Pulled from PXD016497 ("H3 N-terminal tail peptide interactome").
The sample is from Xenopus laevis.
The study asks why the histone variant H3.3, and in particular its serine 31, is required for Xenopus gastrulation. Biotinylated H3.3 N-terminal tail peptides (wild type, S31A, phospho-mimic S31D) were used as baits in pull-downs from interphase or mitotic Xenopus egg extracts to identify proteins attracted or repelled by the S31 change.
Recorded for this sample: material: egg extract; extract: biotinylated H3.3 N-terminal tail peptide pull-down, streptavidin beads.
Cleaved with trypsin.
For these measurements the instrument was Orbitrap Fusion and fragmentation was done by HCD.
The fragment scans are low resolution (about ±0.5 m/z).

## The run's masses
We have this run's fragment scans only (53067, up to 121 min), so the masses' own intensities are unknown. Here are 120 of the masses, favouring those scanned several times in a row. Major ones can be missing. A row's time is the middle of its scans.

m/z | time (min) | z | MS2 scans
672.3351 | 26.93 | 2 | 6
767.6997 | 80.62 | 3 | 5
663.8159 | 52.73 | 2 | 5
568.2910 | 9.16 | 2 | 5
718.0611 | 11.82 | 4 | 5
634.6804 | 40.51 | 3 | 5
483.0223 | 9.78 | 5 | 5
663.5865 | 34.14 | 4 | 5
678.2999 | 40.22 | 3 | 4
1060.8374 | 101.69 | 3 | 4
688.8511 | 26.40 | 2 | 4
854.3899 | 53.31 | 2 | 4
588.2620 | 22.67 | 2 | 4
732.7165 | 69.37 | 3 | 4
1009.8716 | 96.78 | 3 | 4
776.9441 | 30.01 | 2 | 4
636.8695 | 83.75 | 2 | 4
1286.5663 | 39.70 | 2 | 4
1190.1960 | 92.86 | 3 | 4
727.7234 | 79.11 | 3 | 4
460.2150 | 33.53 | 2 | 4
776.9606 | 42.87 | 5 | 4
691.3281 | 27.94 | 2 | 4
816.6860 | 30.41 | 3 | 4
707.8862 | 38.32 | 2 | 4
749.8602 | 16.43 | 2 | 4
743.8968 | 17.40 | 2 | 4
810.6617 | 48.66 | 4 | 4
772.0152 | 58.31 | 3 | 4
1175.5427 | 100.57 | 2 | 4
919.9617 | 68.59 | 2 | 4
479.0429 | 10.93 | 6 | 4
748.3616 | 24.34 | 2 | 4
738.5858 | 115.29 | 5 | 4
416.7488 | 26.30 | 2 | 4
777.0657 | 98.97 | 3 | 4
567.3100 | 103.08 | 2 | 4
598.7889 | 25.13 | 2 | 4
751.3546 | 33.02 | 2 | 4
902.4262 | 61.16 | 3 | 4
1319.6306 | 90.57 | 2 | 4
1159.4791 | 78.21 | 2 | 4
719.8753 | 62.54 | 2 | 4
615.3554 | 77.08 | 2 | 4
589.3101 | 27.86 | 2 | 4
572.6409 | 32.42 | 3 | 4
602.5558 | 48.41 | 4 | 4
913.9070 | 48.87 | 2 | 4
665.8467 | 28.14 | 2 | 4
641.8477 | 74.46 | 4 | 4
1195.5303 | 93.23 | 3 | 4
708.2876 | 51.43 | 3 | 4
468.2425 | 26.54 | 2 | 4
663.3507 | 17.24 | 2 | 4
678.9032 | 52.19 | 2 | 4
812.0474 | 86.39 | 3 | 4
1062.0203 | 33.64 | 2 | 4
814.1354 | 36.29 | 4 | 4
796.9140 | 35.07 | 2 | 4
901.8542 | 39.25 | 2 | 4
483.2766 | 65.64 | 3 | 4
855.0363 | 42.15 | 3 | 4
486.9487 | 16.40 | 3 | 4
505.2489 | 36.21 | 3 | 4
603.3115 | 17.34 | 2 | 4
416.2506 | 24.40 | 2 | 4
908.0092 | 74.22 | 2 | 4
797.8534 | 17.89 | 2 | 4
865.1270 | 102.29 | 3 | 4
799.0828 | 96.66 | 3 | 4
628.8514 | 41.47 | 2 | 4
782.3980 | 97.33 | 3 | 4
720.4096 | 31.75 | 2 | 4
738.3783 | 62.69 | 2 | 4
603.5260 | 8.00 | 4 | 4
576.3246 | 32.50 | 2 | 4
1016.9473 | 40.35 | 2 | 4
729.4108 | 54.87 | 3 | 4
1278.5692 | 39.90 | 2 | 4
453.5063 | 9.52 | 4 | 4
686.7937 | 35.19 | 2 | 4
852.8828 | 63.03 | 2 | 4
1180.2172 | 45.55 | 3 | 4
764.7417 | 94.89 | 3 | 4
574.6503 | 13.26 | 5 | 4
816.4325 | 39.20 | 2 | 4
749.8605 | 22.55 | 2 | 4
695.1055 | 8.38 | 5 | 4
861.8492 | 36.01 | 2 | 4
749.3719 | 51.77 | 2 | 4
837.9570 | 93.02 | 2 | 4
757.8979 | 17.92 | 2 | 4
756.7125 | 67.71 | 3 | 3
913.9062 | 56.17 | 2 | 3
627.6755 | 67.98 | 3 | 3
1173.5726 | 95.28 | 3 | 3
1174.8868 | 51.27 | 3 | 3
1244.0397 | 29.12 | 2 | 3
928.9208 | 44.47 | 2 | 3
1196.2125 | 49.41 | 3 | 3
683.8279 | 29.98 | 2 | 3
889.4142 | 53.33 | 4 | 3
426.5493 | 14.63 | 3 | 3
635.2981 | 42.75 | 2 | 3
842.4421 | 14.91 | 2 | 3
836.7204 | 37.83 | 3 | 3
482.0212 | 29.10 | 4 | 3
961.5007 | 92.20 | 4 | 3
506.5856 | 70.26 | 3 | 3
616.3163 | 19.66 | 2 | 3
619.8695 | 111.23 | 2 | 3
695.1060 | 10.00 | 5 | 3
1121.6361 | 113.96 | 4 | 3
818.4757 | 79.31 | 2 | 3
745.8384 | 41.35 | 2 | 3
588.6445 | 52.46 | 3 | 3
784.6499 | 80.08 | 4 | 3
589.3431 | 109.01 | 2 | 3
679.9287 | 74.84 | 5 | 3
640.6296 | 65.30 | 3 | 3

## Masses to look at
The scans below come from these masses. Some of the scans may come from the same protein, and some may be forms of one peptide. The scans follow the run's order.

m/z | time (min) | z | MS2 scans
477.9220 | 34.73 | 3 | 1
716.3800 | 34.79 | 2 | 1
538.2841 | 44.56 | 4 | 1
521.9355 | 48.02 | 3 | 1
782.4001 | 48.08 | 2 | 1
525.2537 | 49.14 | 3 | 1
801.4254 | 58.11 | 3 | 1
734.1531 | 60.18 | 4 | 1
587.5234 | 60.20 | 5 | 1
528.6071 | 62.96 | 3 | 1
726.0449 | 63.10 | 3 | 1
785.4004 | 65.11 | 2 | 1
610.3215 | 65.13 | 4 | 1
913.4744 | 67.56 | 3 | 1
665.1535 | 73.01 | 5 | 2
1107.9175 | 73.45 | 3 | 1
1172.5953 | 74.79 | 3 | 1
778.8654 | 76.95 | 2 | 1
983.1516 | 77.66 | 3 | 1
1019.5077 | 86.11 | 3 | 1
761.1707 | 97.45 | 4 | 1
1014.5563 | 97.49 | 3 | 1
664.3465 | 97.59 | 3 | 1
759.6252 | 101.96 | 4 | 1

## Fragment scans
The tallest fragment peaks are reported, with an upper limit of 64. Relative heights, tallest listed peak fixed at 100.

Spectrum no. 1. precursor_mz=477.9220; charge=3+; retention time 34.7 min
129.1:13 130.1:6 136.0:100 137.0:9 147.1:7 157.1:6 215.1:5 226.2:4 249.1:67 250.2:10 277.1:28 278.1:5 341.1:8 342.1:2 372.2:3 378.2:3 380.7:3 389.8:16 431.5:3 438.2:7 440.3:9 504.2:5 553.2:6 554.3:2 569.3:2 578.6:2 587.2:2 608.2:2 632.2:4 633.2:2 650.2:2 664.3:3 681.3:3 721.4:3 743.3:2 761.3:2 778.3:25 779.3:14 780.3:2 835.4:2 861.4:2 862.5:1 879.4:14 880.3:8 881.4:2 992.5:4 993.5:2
Call: YLYLTPQDYKK 99%
Protein: acetyl-CoA carboxylase (acaca.S, A0A1L8H7I7)
Fragment matches: 147.1 -> y1, 438.2 -> y3, 681.3 -> y5, 341.1 -> y5 2+, 778.3 -> y6, 389.8 -> y6 2+, 992.5 -> y8, 277.1 -> b2, 664.3 -> y5-NH3, 380.7 -> y6-H2O 2+, 569.3 -> y9-H2O 2+, 249.1 -> a2, 129.1 -> y1-H2O or y2-H2O 2+, 440.3 -> y7 2+ or b7 2+, 879.4 -> y7 or b7, 136.0 -> imm(Y), 779.3 -> y6 13C, 993.5 -> y8 13C

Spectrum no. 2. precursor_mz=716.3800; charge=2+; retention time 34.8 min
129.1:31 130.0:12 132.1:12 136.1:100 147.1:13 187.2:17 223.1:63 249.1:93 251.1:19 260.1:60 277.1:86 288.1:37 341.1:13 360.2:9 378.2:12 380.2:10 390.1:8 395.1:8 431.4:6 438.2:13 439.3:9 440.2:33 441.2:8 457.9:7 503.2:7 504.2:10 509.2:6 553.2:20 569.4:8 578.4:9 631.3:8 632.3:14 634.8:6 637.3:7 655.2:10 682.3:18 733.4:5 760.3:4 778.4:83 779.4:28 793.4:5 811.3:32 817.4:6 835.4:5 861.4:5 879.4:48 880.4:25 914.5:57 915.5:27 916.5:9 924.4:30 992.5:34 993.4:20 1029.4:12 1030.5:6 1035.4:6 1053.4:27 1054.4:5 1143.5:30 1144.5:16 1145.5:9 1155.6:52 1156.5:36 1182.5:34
Same neutral mass as scan 1, at another charge and at about the same time. The peaks in common include scan 1's b2, y1, y3, y5 2+, y6 and y8.
Call: YLYLTPQDYKK 99%
Protein: acetyl-CoA carboxylase (acaca.S, A0A1L8H7I7)
Fragment matches: 147.1 -> y1, 438.2 -> y3, 341.1 -> y5 2+, 778.4 -> y6, 879.4 -> y7, 992.5 -> y8, 1155.6 -> y9, 578.4 -> y9 2+, 277.1 -> b2, 440.2 -> b3, 129.1 -> y1-H2O, 760.3 -> y6-H2O, 569.4 -> y9-H2O 2+, 637.3 -> b5-NH3, 733.4 -> b6-H2O, 249.1 -> a2, 553.2 -> y4 or b4, 441.2 -> b3 13C, 779.4 -> y6 13C, 880.4 -> y7 13C, 993.4 -> y8 13C, 1156.5 -> y9 13C

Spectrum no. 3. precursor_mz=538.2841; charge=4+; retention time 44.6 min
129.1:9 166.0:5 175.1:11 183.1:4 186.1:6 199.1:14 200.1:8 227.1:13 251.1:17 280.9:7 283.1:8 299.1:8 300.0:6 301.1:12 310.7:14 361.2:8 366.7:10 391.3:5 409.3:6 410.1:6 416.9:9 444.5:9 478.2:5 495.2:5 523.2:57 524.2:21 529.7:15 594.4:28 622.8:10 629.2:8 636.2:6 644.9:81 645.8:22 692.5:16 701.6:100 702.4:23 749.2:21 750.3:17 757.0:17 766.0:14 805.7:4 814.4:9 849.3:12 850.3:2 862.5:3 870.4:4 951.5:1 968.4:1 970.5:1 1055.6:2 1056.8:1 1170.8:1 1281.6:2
Call: IHSANPELTDGQIQAMLRR 99%
Protein: a variant or close relative of acetyl-CoA carboxylase (acaca.S, A0A1L8H7I7)
Fragment matches: 175.1 -> y1, 166.0 -> y2 2+, 594.4 -> y10 2+, 644.9 -> y11 2+, 701.6 -> y12 2+, 766.0 -> y13 2+, 814.4 -> y14 2+, 251.1 -> b2, 409.3 -> b4, 523.2 -> b5, 310.7 -> b6 2+, 749.2 -> b7, 862.5 -> b8, 870.4 -> y7-NH3, 1055.6 -> y9-NH3, 692.5 -> y12-H2O 2+, 757.0 -> y13-H2O 2+, 805.7 -> y14-H2O 2+, 391.3 -> b4-H2O, 444.5 -> y7 2+ or y3, 524.2 -> b5 13C

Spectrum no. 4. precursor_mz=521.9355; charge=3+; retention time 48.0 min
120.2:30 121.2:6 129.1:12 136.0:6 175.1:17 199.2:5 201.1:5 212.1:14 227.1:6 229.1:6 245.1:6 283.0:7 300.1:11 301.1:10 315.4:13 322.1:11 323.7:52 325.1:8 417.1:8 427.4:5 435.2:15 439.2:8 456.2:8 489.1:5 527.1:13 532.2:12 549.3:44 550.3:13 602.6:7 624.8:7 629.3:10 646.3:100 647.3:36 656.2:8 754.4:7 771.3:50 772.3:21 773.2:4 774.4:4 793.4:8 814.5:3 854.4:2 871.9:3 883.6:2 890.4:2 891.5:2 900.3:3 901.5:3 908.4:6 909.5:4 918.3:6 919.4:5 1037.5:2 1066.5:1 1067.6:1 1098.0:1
Call: KVNNAEDFPNLFR 99%
Protein: acetyl-CoA carboxylase (acaca.S, A0A1L8H7I7)
Fragment matches: 175.1 -> y1, 322.1 -> y2, 435.2 -> y3, 549.3 -> y4, 646.3 -> y5, 323.7 -> y5 2+, 793.4 -> y6, 908.4 -> y7, 1037.5 -> y8, 456.2 -> b4, 527.1 -> b5, 656.2 -> b6, 771.3 -> b7, 918.3 -> b8, 532.2 -> y4-NH3, 629.3 -> y5-NH3, 325.1 -> b3-NH3, 439.2 -> b4-NH3, 754.4 -> b7-NH3, 900.3 -> b8-H2O, 120.2 -> imm(F), 550.3 -> y4 13C, 647.3 -> y5 13C, 772.3 -> b7 13C, 909.5 -> y7 13C

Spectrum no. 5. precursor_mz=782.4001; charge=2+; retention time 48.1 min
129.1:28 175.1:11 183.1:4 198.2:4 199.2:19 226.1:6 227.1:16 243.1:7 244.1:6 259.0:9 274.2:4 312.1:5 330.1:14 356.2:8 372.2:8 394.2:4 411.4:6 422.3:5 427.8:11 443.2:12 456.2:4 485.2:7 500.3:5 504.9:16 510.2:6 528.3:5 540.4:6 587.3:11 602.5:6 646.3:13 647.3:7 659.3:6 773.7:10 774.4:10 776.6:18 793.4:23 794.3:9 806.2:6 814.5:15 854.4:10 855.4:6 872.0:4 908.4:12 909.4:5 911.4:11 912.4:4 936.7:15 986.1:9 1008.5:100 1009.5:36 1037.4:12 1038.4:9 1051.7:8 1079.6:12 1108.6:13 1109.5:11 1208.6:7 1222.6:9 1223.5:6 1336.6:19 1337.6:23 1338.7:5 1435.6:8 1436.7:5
The same neutral mass as scan 4, in a different charge state and at about the same time. The peaks in common include that scan's b4, y1, y5, y6, y7 and y8.
Call: KVNNAEDFPNLFR 99%
Protein: acetyl-CoA carboxylase (acaca.S, A0A1L8H7I7)
Fragment matches: 175.1 -> y1, 646.3 -> y5, 793.4 -> y6, 908.4 -> y7, 1037.4 -> y8, 1108.6 -> y9, 1222.6 -> y10, 1336.6 -> y11, 1435.6 -> y12, 456.2 -> b4, 510.2 -> b5-NH3, 773.7 -> p-H2O 2+, 647.3 -> y5 13C, 794.3 -> y6 13C, 909.4 -> y7 13C, 1038.4 -> y8 13C, 1109.5 -> y9 13C, 1223.5 -> y10 13C, 1436.7 -> y12 13C

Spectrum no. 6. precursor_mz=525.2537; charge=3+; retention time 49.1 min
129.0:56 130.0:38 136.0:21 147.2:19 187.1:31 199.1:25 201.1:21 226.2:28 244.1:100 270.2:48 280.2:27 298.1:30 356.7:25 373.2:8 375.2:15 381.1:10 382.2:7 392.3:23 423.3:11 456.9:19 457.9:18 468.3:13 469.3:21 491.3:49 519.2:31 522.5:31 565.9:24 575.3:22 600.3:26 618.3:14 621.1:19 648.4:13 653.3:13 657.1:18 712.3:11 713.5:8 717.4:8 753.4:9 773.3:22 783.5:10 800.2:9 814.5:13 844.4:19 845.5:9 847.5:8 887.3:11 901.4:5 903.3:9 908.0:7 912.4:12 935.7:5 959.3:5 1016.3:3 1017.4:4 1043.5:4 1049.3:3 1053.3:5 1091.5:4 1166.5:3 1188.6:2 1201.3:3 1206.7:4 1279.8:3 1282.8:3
Call: QWESMEAHAFLPK 99%
Protein: acetyl-CoA carboxylase (acaca.S, A0A1L8H7I7)
Fragment matches: 147.2 -> y1, 244.1 -> y2, 575.3 -> y5, 712.3 -> y6, 356.7 -> y6 2+, 783.5 -> y7, 392.3 -> y7 2+, 912.4 -> y8, 456.9 -> y8 2+, 1043.5 -> y9, 522.5 -> y9 2+, 565.9 -> y10 2+, 129.0 -> y1-H2O, 226.2 -> y2-H2O, 298.1 -> b2-NH3, 773.3 -> b6-H2O, 844.4 -> b7-H2O, 491.3 -> b8-H2O 2+, 1053.3 -> b9-NH3, 600.3 -> b10-H2O 2+, 519.2 -> p-H2O 3+, 845.5 -> b7-H2O 13C

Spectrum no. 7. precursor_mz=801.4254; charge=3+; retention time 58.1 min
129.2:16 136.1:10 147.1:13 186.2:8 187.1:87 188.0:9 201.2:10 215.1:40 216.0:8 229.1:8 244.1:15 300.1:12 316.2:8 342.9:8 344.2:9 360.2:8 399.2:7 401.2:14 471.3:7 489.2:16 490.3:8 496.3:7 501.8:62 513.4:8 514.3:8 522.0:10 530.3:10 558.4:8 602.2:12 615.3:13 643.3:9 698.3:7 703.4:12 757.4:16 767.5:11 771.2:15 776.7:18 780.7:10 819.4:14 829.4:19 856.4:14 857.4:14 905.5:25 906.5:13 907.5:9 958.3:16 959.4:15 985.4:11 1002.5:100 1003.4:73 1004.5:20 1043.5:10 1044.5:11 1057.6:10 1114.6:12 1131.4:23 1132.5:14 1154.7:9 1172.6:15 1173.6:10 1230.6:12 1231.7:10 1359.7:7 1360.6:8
Call: ISDEVGASFPQVVASIFLSPGGPK 80% / anything else 20%
Protein: HAUS augmin-like complex subunit 6 isoform X1 (haus6.S, A0A1L8HNV4), if the peptide is right
Fragment matches: 147.1 -> y1, 244.1 -> y2, 1002.5 -> y10, 501.8 -> y10 2+, 1172.6 -> y12, 1044.5 -> y21 2+, 201.2 -> b2, 316.2 -> b3, 1131.4 -> b11, 1230.6 -> b12, 985.4 -> b10-H2O or y10-NH3, 1132.5 -> b11 13C, 1173.6 -> y12 13C, 1231.7 -> b12 13C

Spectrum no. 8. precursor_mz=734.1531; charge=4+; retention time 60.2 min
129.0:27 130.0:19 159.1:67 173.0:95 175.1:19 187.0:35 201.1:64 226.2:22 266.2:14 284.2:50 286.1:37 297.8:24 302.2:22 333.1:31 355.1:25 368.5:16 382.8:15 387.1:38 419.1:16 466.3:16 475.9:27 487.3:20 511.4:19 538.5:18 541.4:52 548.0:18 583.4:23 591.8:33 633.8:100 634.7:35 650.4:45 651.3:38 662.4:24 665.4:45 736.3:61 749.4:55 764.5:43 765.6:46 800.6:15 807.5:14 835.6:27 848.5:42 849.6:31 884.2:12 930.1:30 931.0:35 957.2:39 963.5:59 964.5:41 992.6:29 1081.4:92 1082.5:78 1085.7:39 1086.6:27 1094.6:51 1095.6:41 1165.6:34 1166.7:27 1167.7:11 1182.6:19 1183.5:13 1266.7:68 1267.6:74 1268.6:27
Call: RIPVQAVWAGWGHASENPKLPELLHK 99%
Protein: acetyl-CoA carboxylase (acaca.S, A0A1L8H7I7)
Fragment matches: 284.2 -> y2, 736.3 -> y6, 835.6 -> y15 2+, 957.2 -> y17 2+, 992.6 -> y18 2+, 662.4 -> y18 3+, 1085.7 -> y19 2+, 466.3 -> b4, 297.8 -> b5 2+, 665.4 -> b6, 333.1 -> b6 2+, 764.5 -> b7, 382.8 -> b7 2+, 475.9 -> b8 2+, 511.4 -> b9 2+, 765.6 -> b14 2+, 884.2 -> b24 3+, 266.2 -> y2-H2O, 129.0 -> a1 or y1-H2O, 930.1 -> b25 3+ or b17 2+, 159.1 -> imm(W)

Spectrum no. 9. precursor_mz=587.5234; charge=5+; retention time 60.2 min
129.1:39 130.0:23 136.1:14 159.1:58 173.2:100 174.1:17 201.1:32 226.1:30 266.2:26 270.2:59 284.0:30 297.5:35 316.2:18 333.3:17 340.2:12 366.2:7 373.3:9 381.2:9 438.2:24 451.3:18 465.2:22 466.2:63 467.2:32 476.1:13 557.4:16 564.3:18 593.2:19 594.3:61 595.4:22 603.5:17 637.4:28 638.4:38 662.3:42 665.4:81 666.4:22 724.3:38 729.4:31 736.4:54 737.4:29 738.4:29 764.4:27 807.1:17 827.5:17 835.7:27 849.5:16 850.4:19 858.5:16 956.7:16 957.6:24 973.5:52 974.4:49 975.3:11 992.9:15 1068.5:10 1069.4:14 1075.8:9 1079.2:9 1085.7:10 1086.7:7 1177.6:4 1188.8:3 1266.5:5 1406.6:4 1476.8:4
The same neutral mass as scan 8, at another charge and at about the same time. Recurring here: that scan's b7, b8 2+, y2, y6, y15 2+, y18 2+, y18 3+ and y19 2+.
Call: RIPVQAVWAGWGHASENPKLPELLHK 99%
Protein: acetyl-CoA carboxylase (acaca.S, A0A1L8H7I7)
Fragment matches: 284.0 -> y2, 736.4 -> y6, 849.5 -> y7, 1188.8 -> y10, 738.4 -> y13 2+, 807.1 -> y14 2+, 835.7 -> y15 2+, 557.4 -> y15 3+, 638.4 -> y17 3+, 992.9 -> y18 2+, 662.3 -> y18 3+, 1085.7 -> y19 2+, 724.3 -> y19 3+, 270.2 -> b2, 136.1 -> b2 2+, 466.2 -> b4, 594.3 -> b5, 297.5 -> b5 2+, 665.4 -> b6, 333.3 -> b6 2+, 764.4 -> b7, 476.1 -> b8 2+, 266.2 -> y2-H2O, 438.2 -> a4, 637.4 -> a6, 129.1 -> a1 or y1-H2O, 159.1 -> imm(W), 595.4 -> b5 13C, 666.4 -> b6 13C, 737.4 -> y6 13C

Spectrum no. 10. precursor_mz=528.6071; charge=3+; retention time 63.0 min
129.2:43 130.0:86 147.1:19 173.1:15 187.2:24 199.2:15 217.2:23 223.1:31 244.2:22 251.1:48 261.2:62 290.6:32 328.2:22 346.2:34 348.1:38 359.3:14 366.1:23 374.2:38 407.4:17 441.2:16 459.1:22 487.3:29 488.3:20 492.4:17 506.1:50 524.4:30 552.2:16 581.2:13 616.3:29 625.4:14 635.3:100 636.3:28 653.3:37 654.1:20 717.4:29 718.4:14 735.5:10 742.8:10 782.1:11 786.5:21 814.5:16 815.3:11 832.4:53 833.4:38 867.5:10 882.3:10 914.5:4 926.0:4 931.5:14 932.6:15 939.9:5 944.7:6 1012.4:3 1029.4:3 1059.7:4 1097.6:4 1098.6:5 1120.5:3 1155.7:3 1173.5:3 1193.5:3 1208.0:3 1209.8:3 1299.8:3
Call: HLDWTVDTELLNK 99%
Protein: a variant or close relative of 26S proteasome non-ATPase regulatory subunit 6 (psmd6.L, Q7ZYE1)
Fragment matches: 147.1 -> y1, 261.2 -> y2, 374.2 -> y3, 487.3 -> y4, 616.3 -> y5, 717.4 -> y6, 359.3 -> y6 2+, 832.4 -> y7, 931.5 -> y8, 251.1 -> b2, 366.1 -> b3, 552.2 -> b4, 653.3 -> b5, 867.5 -> b7, 1097.6 -> b9, 914.5 -> y8-NH3, 348.1 -> b3-H2O, 635.3 -> b5-H2O, 223.1 -> a2, 244.2 -> y4 2+ or y2-NH3, 636.3 -> b5-H2O 13C, 654.1 -> b5 13C, 718.4 -> y6 13C

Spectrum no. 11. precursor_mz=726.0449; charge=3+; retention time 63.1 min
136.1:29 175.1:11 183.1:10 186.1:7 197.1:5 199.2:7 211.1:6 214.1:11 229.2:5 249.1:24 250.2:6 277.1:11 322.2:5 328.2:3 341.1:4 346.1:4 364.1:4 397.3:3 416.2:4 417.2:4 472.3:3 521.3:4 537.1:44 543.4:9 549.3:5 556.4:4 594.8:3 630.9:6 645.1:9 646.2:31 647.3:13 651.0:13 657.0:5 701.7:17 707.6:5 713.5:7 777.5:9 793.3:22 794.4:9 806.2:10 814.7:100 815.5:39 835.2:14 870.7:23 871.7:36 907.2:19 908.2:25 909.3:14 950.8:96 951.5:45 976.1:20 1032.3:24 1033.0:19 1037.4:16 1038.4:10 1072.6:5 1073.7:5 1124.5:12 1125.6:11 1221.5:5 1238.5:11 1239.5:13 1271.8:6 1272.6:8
Call: IYSANPELTDGQIQAMLRR 99%
Protein: acetyl-CoA carboxylase (acaca.S, A0A1L8H7I7)
Fragment matches: 175.1 -> y1, 1072.6 -> y9, 537.1 -> y9 2+, 645.1 -> y11 2+, 814.7 -> y14 2+, 543.4 -> y14 3+, 871.7 -> y15 2+, 907.2 -> y16 2+, 950.8 -> y17 2+, 1032.3 -> y18 2+, 277.1 -> b2, 364.1 -> b3, 549.3 -> b5, 346.1 -> b3-H2O, 1272.6 -> b12-NH3, 249.1 -> a2, 521.3 -> a5, 646.2 -> y5 or b6, 701.7 -> y12 2+ or b13 2+, 136.1 -> imm(Y)

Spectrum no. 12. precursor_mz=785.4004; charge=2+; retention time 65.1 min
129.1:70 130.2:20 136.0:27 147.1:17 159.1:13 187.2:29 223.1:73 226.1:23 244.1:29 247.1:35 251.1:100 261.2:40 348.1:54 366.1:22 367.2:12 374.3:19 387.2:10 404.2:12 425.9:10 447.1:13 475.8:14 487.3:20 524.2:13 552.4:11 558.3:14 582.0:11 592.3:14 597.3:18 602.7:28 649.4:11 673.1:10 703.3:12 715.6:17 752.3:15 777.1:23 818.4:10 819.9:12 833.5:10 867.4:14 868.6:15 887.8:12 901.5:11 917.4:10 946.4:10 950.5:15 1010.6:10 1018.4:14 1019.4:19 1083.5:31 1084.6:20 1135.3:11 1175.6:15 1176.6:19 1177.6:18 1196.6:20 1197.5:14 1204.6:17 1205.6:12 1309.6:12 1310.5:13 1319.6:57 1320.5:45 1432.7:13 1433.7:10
Call: HLDWTVDTDLLNK 99%
Protein: 26S proteasome non-ATPase regulatory subunit 6 (psmd6.L, Q7ZYE1)
Fragment matches: 147.1 -> y1, 261.2 -> y2, 374.3 -> y3, 487.3 -> y4, 703.3 -> y6, 818.4 -> y7, 917.4 -> y8, 1018.4 -> y9, 1204.6 -> y10, 1319.6 -> y11, 1432.7 -> y12, 251.1 -> b2, 366.1 -> b3, 552.4 -> b4, 752.3 -> b6, 867.4 -> b7, 1083.5 -> b9, 1196.6 -> b10, 1309.6 -> b11, 129.1 -> y1-H2O, 244.1 -> y2-NH3, 348.1 -> b3-H2O, 223.1 -> a2, 524.2 -> a4, 159.1 -> imm(W), 1084.6 -> b9 13C, 1197.5 -> b10 13C, 1205.6 -> y10 13C, 1320.5 -> y11 13C, 1433.7 -> y12 13C

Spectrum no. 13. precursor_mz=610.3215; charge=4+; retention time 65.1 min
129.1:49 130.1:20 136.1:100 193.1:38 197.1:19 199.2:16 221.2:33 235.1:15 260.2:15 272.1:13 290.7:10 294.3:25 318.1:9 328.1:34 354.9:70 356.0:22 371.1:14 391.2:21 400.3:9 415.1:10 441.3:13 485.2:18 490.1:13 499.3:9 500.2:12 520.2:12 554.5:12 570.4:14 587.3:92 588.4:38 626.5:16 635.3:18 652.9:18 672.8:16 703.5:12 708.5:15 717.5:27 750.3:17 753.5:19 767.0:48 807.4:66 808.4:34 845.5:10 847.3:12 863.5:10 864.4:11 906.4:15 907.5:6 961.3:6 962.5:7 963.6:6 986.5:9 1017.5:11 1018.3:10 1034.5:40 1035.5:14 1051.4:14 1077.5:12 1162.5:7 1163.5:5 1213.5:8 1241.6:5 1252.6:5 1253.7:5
Call: GYVKDADDGLKAAEVVGYPVMIK 99%
Protein: acetyl-CoA carboxylase (acaca.S, A0A1L8H7I7)
Fragment matches: 260.2 -> y2, 391.2 -> y3, 490.1 -> y4, 587.3 -> y5, 294.3 -> y5 2+, 750.3 -> y6, 807.4 -> y7, 906.4 -> y8, 845.5 -> y16 2+, 221.2 -> b2, 318.1 -> b6 2+, 864.4 -> b8, 1034.5 -> b10, 1162.5 -> b11, 652.9 -> b13 2+, 717.5 -> b14 2+, 767.0 -> b15 2+, 129.1 -> y1-H2O, 847.3 -> b8-NH3, 1017.5 -> b10-NH3, 193.1 -> a2, 136.1 -> imm(Y), 588.4 -> y5 13C, 808.4 -> y7 13C, 907.5 -> y8 13C, 1035.5 -> b10 13C, 1163.5 -> b11 13C

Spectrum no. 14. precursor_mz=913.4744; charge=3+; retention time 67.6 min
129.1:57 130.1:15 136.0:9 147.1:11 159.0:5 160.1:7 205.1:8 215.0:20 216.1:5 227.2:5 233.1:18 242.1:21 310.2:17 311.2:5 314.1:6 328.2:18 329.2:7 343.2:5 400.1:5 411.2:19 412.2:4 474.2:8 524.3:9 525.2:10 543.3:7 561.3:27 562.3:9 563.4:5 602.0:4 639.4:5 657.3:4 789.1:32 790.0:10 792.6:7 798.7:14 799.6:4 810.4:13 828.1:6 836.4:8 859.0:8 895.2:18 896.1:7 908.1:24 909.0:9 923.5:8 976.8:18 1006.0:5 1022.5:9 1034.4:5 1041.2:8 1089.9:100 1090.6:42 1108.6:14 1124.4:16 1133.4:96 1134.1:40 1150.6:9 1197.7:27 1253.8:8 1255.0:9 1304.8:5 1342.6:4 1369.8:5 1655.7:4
Call: MTLKSPEYPDGRDIIVIGNDITYK 99%
Protein: acetyl-CoA carboxylase (acaca.S, A0A1L8H7I7)
Fragment matches: 147.1 -> y1, 310.2 -> y2, 411.2 -> y3, 524.3 -> y4, 639.4 -> y5, 810.4 -> y7, 923.5 -> y8, 1022.5 -> y9, 789.1 -> y14 2+, 895.2 -> y16 2+, 976.8 -> y17 2+, 1041.2 -> y18 2+, 1089.9 -> y19 2+, 1133.4 -> y20 2+, 798.7 -> y21 3+, 1253.8 -> y22 2+, 836.4 -> y22 3+, 233.1 -> b2, 474.2 -> b4, 561.3 -> b5, 859.0 -> b15 2+, 129.1 -> y1-H2O, 215.0 -> b2-H2O, 328.2 -> b3-H2O, 543.3 -> b5-H2O, 205.1 -> a2, 136.0 -> imm(Y), 412.2 -> y3 13C, 562.3 -> b5 13C

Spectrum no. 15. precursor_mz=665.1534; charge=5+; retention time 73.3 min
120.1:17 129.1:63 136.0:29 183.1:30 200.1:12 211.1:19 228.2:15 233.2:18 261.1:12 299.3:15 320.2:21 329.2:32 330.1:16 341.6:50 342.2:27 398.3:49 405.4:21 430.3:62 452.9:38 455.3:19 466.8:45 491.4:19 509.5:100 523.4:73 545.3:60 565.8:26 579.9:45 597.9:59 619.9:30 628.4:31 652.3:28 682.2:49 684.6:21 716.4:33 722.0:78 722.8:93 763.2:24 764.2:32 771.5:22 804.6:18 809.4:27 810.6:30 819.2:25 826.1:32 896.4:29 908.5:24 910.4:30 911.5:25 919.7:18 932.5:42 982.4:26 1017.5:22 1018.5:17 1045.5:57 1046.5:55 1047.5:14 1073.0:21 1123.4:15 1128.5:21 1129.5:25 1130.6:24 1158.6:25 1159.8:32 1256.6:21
Call: LKEREEFLLPIYHQVAVQFADLHDTPGR 50% / LKEREEFLIPIYHQVAVQFADLHDTPGR 50%
Protein: acetyl-CoA carboxylase (acaca.S, A0A1L8H7I7)
Fragment matches for the first candidate: 329.2 -> y3, 430.3 -> y4, 545.3 -> y5, 682.2 -> y6, 398.3 -> y7 2+, 910.4 -> y8, 491.4 -> y9 2+, 1128.5 -> y10, 1256.6 -> y11, 509.5 -> y14 3+, 896.4 -> y16 2+, 597.9 -> y16 3+, 652.3 -> y17 3+, 722.0 -> y19 3+, 932.5 -> b7, 466.8 -> b7 2+, 1045.5 -> b8, 523.4 -> b8 2+, 1158.6 -> b9, 579.9 -> b9 2+, 628.4 -> b10 2+, 1017.5 -> a8, 120.1 -> imm(F), 136.0 -> imm(Y)

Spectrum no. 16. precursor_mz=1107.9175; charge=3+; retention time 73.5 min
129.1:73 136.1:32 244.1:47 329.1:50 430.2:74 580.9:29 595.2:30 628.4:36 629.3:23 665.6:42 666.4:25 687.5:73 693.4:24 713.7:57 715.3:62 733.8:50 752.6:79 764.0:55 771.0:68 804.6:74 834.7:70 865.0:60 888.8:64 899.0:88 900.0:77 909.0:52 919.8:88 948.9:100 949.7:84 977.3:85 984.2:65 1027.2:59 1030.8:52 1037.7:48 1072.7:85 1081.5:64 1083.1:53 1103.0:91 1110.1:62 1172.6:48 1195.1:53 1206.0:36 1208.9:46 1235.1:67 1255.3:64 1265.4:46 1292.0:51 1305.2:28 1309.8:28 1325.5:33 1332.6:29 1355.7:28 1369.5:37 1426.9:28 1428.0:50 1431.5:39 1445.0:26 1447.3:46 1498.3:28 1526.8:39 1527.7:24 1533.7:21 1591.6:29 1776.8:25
Call: LKEREEFLLPIYHQVAVQFADLHDTPGR 45% / LKEREEFLIPIYHQVAVQFADLHDTPGR 45%
Protein: acetyl-CoA carboxylase (acaca.S, A0A1L8H7I7)
Fragment matches for the first candidate: 329.1 -> y3, 430.2 -> y4, 1355.7 -> y12, 1426.9 -> y13, 977.3 -> y17 2+, 899.0 -> b14 2+, 948.9 -> b15 2+, 984.2 -> b16 2+, 136.1 -> imm(Y)

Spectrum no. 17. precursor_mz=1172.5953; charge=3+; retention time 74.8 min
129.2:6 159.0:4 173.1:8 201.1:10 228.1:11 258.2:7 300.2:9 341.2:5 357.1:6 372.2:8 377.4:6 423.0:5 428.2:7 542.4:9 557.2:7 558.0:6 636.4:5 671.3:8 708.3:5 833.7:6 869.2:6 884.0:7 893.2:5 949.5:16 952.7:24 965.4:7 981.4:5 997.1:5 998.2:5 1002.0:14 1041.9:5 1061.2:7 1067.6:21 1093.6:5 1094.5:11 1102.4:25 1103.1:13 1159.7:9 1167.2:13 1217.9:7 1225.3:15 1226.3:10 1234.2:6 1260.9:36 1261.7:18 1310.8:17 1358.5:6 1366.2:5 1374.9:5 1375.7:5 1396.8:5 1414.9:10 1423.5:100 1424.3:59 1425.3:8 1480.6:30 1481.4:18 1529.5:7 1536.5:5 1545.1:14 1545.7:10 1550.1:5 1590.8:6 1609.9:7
Call: SLVQENPEVAMDSIVHMTQHISPTQRAEIVR 99%
Protein: acetyl-CoA carboxylase (acaca.S, A0A1L8H7I7)
Fragment matches: 372.2 -> y6 2+, 884.0 -> y15 2+, 952.7 -> y16 2+, 1002.0 -> y17 2+, 1102.4 -> y19 2+, 1159.7 -> y20 2+, 1225.3 -> y21 2+, 1260.9 -> y22 2+, 1374.9 -> y24 2+, 1423.5 -> y25 2+, 949.5 -> y25 3+, 1480.6 -> y26 2+, 1545.1 -> y27 2+, 201.1 -> b2, 300.2 -> b3, 428.2 -> b4, 557.2 -> b5, 671.3 -> b6, 1067.6 -> b10, 173.1 -> a2

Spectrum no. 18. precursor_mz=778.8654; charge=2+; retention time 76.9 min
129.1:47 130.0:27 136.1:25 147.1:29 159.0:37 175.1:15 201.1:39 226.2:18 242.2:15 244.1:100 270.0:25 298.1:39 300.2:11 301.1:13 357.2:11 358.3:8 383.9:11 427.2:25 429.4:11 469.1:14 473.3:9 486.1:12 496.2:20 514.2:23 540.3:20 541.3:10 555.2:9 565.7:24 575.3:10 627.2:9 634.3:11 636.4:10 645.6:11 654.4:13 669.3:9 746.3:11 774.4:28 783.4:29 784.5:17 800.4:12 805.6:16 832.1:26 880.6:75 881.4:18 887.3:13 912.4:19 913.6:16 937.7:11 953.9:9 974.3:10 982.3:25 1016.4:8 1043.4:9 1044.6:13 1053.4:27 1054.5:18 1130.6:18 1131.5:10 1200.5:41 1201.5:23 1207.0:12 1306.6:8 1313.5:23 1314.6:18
Against scan 6, the neutral mass is about 17.02 Da lighter. Recurring here: that scan's y1, y2, y5, y7, y8 and y9.
Call: [Gln->pyro-Glu]-QWESMEAHAFLPK 99%
Protein: acetyl-CoA carboxylase (acaca.S, A0A1L8H7I7)
Fragment matches: 147.1 -> y1, 244.1 -> y2, 357.2 -> y3, 575.3 -> y5, 783.4 -> y7, 912.4 -> y8, 1043.4 -> y9, 1130.6 -> y10, 298.1 -> b2, 427.2 -> b3, 514.2 -> b4, 774.4 -> b6, 982.3 -> b8, 1053.4 -> b9, 1200.5 -> b10, 1313.5 -> b11, 129.1 -> y1-H2O, 226.2 -> y2-H2O, 496.2 -> b4-H2O, 627.2 -> b5-H2O, 270.0 -> a2, 486.1 -> a4, 159.0 -> imm(W), 784.5 -> y7 13C, 1054.5 -> b9 13C, 1131.5 -> y10 13C, 1201.5 -> b10 13C, 1314.6 -> b11 13C

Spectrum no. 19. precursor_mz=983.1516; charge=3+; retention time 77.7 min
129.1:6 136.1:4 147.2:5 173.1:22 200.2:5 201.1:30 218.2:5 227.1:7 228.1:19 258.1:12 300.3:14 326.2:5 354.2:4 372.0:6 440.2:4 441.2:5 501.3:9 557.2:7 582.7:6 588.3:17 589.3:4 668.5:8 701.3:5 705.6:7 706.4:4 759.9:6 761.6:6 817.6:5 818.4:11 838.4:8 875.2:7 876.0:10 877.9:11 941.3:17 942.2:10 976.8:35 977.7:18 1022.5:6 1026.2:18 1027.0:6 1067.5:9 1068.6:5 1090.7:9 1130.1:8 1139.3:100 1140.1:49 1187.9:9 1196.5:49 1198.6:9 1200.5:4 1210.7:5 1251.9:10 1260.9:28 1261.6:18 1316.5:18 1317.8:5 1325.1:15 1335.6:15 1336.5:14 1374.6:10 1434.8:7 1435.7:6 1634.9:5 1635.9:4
Relative to scan 17, this peptide measures about 568.33 Da lighter. Shared peaks include that scan's b2, b3 and b5. Moved by the same mass, divided by the ion's charge: that scan's y16 2+ to 668.5 (y11 2+ here), y19 2+ to 818.4 (y14 2+ here), y22 2+ to 976.8 (y17 2+ here), y24 2+ to 1090.7 (y19 2+ here), y25 2+ to 1139.3 (y20 2+ here).
Call: SLVQENPEVAMDSIVHMTQHISPTQR 99%
Protein: acetyl-CoA carboxylase (acaca.S, A0A1L8H7I7)
Fragment matches: 501.3 -> y4, 588.3 -> y5, 701.3 -> y6, 838.4 -> y7, 1335.6 -> y11, 668.5 -> y11 2+, 1434.8 -> y12, 1634.9 -> y14, 818.4 -> y14 2+, 976.8 -> y17 2+, 1026.2 -> y18 2+, 1090.7 -> y19 2+, 1139.3 -> y20 2+, 759.9 -> y20 3+, 1196.5 -> y21 2+, 1260.9 -> y22 2+, 1374.6 -> y24 2+, 201.1 -> b2, 300.3 -> b3, 557.2 -> b5, 1317.8 -> y11-H2O, 1130.1 -> y20-H2O 2+, 1251.9 -> y22-H2O 2+, 173.1 -> a2, 941.3 -> y16 2+ or b17 2+, 1067.5 -> y9 or b10, 1198.6 -> y10 or b11, 589.3 -> y5 13C, 1336.5 -> y11 13C, 1435.7 -> y12 13C, 1635.9 -> y14 13C

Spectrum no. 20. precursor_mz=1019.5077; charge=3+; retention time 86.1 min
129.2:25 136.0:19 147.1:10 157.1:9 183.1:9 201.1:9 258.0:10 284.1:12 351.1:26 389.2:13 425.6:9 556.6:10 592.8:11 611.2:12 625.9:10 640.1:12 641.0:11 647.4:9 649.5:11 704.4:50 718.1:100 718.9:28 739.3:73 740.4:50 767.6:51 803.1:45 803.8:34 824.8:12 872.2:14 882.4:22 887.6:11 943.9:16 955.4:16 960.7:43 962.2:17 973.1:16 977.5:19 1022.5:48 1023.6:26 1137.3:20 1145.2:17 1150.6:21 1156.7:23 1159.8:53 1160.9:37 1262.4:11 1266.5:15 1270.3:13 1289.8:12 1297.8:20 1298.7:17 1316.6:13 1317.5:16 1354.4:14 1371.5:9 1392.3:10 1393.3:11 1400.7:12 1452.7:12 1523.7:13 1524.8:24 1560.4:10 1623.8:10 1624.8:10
Call: IGLAEEIRHMFHVAWEDPADPYKGFK 99%
Protein: acetyl-CoA carboxylase (acaca.S, A0A1L8H7I7)
Fragment matches: 147.1 -> y1, 351.1 -> y3, 739.3 -> y6, 1022.5 -> y9, 1266.5 -> y11, 1452.7 -> y12, 1523.7 -> y13, 284.1 -> b3, 882.4 -> b8, 649.5 -> b11 2+, 718.1 -> b12 2+, 767.6 -> b13 2+, 803.1 -> b14 2+, 960.7 -> b16 2+, 1159.8 -> b20 2+, 1289.8 -> b22 2+, 1150.6 -> b10 or b20-H2O 2+, 136.0 -> imm(Y), 1023.6 -> y9 13C

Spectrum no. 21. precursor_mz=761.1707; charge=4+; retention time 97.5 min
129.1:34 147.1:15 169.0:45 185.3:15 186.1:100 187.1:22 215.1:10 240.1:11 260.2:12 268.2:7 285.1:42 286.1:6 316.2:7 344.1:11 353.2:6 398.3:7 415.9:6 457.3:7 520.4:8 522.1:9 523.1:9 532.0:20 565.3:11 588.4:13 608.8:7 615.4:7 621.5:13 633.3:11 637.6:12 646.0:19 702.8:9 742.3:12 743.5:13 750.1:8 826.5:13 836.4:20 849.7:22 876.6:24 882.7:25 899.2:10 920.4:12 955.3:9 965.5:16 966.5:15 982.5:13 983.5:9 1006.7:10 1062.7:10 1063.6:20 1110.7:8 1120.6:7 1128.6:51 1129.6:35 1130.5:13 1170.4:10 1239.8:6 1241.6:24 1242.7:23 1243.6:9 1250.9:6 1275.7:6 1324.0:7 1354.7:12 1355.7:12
Call: GQVLPAHTLLNTVDVELIYEGEKYVLK 99%
Protein: acetyl-CoA carboxylase (acaca.S, A0A1L8H7I7)
Fragment matches: 147.1 -> y1, 260.2 -> y2, 836.4 -> y7, 965.5 -> y8, 1128.6 -> y9, 1241.6 -> y10, 621.5 -> y10 2+, 1354.7 -> y11, 742.3 -> y12 2+, 849.7 -> y14 2+, 899.2 -> y15 2+, 1006.7 -> y17 2+, 1170.4 -> y20 2+, 826.5 -> y21 3+, 186.1 -> b2, 285.1 -> b3, 398.3 -> b4, 129.1 -> y1-H2O, 169.0 -> b2-NH3, 268.2 -> b3-NH3, 633.3 -> y5-NH3 or y16 3+, 1129.6 -> y9 13C, 1242.7 -> y10 13C, 1355.7 -> y11 13C

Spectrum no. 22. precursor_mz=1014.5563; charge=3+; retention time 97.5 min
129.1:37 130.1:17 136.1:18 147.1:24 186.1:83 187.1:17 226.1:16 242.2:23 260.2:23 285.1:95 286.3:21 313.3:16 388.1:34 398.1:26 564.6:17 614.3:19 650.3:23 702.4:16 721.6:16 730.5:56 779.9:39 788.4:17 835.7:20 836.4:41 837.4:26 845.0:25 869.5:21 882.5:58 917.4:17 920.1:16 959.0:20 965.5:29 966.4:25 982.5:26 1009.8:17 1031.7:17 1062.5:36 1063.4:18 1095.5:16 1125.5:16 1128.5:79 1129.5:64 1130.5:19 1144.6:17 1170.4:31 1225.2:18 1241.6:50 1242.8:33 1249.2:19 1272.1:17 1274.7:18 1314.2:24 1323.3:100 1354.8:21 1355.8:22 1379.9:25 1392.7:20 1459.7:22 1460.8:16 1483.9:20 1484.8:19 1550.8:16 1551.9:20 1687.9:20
The same neutral mass as scan 21, at another charge and at about the same time. The peaks in common include scan 21's y1, y2, y7, y8, y9, y10, y11 and y20 2+.
Call: GQVLPAHTLLNTVDVELIYEGEKYVLK 99%
Protein: acetyl-CoA carboxylase (acaca.S, A0A1L8H7I7)
Fragment matches: 147.1 -> y1, 260.2 -> y2, 650.3 -> y5, 836.4 -> y7, 965.5 -> y8, 1128.5 -> y9, 1241.6 -> y10, 1354.8 -> y11, 1170.4 -> y20 2+, 882.5 -> y23 3+, 920.1 -> y24 3+, 186.1 -> b2, 285.1 -> b3, 398.1 -> b4, 917.4 -> b9, 1144.6 -> b11, 1459.7 -> b14, 730.5 -> b14 2+, 779.9 -> b15 2+, 1687.9 -> b16, 129.1 -> y1-H2O, 242.2 -> y2-H2O, 721.6 -> b14-H2O 2+, 835.7 -> b16-H2O 2+, 1483.9 -> y26-H2O 2+ or y12, 136.1 -> imm(Y), 837.4 -> y7 13C, 1129.5 -> y9 13C, 1242.8 -> y10 13C, 1355.8 -> y11 13C, 1460.8 -> b14 13C

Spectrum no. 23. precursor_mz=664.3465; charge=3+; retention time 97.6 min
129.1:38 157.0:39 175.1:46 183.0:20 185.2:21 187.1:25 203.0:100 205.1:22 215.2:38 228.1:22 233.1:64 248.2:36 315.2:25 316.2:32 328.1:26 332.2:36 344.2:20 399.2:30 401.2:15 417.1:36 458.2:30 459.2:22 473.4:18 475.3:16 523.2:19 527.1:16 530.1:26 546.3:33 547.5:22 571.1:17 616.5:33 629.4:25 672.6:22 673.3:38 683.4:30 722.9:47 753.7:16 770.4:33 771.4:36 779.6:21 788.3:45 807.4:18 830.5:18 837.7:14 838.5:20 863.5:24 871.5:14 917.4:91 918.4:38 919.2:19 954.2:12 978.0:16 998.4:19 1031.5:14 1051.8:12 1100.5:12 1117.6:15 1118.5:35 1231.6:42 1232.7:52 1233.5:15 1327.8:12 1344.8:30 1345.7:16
Call: SDLTMVLNSIFSHAQVTK 99%
Protein: acetyl-CoA carboxylase (acaca.S, A0A1L8H7I7)
Fragment matches: 248.2 -> y2, 475.3 -> y4, 546.3 -> y5, 683.4 -> y6, 770.4 -> y7, 917.4 -> y8, 344.2 -> y9 3+, 1117.6 -> y10, 1231.6 -> y11, 616.5 -> y11 2+, 1344.8 -> y12, 673.3 -> y12 2+, 722.9 -> y13 2+, 788.3 -> y14 2+, 838.5 -> y15 2+, 203.0 -> b2, 316.2 -> b3, 417.1 -> b4, 129.1 -> y1-H2O, 458.2 -> y4-NH3, 399.2 -> b4-H2O, 530.1 -> b5-H2O, 863.5 -> b16-H2O 2+, 175.1 -> a2, 918.4 -> y8 13C, 1345.7 -> y12 13C

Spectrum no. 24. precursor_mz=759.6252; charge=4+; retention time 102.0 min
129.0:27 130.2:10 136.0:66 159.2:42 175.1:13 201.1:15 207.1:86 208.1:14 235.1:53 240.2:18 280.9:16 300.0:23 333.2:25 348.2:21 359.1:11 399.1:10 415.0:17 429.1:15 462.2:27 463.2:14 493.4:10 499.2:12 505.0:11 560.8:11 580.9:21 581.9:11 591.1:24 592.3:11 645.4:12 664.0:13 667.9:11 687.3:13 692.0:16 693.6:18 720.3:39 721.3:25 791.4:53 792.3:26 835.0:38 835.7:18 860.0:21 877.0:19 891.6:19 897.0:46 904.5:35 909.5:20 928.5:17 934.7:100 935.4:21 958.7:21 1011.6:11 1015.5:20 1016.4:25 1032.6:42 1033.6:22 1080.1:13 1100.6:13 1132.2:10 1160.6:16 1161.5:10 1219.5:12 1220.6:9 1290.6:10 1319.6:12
Call: AYLWDNNKDVVEWLEKQLAEEEGTR 99%
Protein: acetyl-CoA carboxylase (acaca.S, A0A1L8H7I7)
Fragment matches: 175.1 -> y1, 333.2 -> y3, 462.2 -> y4, 591.1 -> y5, 720.3 -> y6, 791.4 -> y7, 904.5 -> y8, 1032.6 -> y9, 1160.6 -> y10, 580.9 -> y10 2+, 645.4 -> y11 2+, 958.7 -> y16 2+, 1016.4 -> y17 2+, 1080.1 -> y18 2+, 835.0 -> y21 3+, 897.0 -> y22 3+, 934.7 -> y23 3+, 235.1 -> b2, 348.2 -> b3, 560.8 -> b9 2+, 1219.5 -> b10, 207.1 -> a2, 1290.6 -> a11, 136.0 -> imm(Y), 159.2 -> imm(W), 592.3 -> y5 13C, 792.3 -> y7 13C, 1033.6 -> y9 13C, 1161.5 -> y10 13C, 1220.6 -> b10 13C

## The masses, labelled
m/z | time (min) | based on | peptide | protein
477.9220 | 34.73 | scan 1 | YLYLTPQDYKK | acaca.S
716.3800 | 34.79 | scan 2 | YLYLTPQDYKK | acaca.S
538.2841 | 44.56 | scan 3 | IHSANPELTDGQIQAMLRR | a variant or close relative of acaca.S
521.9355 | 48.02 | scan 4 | KVNNAEDFPNLFR | acaca.S
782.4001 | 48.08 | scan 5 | KVNNAEDFPNLFR | acaca.S
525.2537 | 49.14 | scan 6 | QWESMEAHAFLPK | acaca.S
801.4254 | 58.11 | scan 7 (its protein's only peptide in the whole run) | ISDEVGASFPQVVASIFLSPGGPK (uncertain) | haus6.S, if the peptide is right (rests on one peptide)
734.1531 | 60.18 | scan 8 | RIPVQAVWAGWGHASENPKLPELLHK | acaca.S
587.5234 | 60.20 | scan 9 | RIPVQAVWAGWGHASENPKLPELLHK | acaca.S
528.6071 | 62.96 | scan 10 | HLDWTVDTELLNK | a variant or close relative of psmd6.L
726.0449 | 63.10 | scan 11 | IYSANPELTDGQIQAMLRR | acaca.S
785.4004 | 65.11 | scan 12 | HLDWTVDTDLLNK | psmd6.L
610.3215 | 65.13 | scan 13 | GYVKDADDGLKAAEVVGYPVMIK | acaca.S
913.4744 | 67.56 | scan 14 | MTLKSPEYPDGRDIIVIGNDITYK | acaca.S
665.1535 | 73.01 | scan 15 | LKEREEFLLPIYHQVAVQFADLHDTPGR (I or L uncertain) | acaca.S
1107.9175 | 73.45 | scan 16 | LKEREEFLLPIYHQVAVQFADLHDTPGR (I or L uncertain) | acaca.S
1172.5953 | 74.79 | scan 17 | SLVQENPEVAMDSIVHMTQHISPTQRAEIVR | acaca.S
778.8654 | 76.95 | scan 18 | [Gln->pyro-Glu]-QWESMEAHAFLPK | acaca.S
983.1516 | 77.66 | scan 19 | SLVQENPEVAMDSIVHMTQHISPTQR | acaca.S
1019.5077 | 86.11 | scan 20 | IGLAEEIRHMFHVAWEDPADPYKGFK | acaca.S
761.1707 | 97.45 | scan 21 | GQVLPAHTLLNTVDVELIYEGEKYVLK | acaca.S
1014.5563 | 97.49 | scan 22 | GQVLPAHTLLNTVDVELIYEGEKYVLK | acaca.S
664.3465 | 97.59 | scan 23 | SDLTMVLNSIFSHAQVTK | acaca.S
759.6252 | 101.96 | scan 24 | AYLWDNNKDVVEWLEKQLAEEEGTR | acaca.S

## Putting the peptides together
- Scans 1, 2, 3, 4, 5, 6, 8, 9, 11, 13, 14, 15, 16, 17, 18, 19, 20, 21, 22, 23 and 24: 15 peptides of acetyl-CoA carboxylase (acaca.S, A0A1L8H7I7) or of its close relatives.
- Scans 10 and 12: 2 peptides of 26S proteasome non-ATPase regulatory subunit 6 (psmd6.L, Q7ZYE1) or of its close relatives.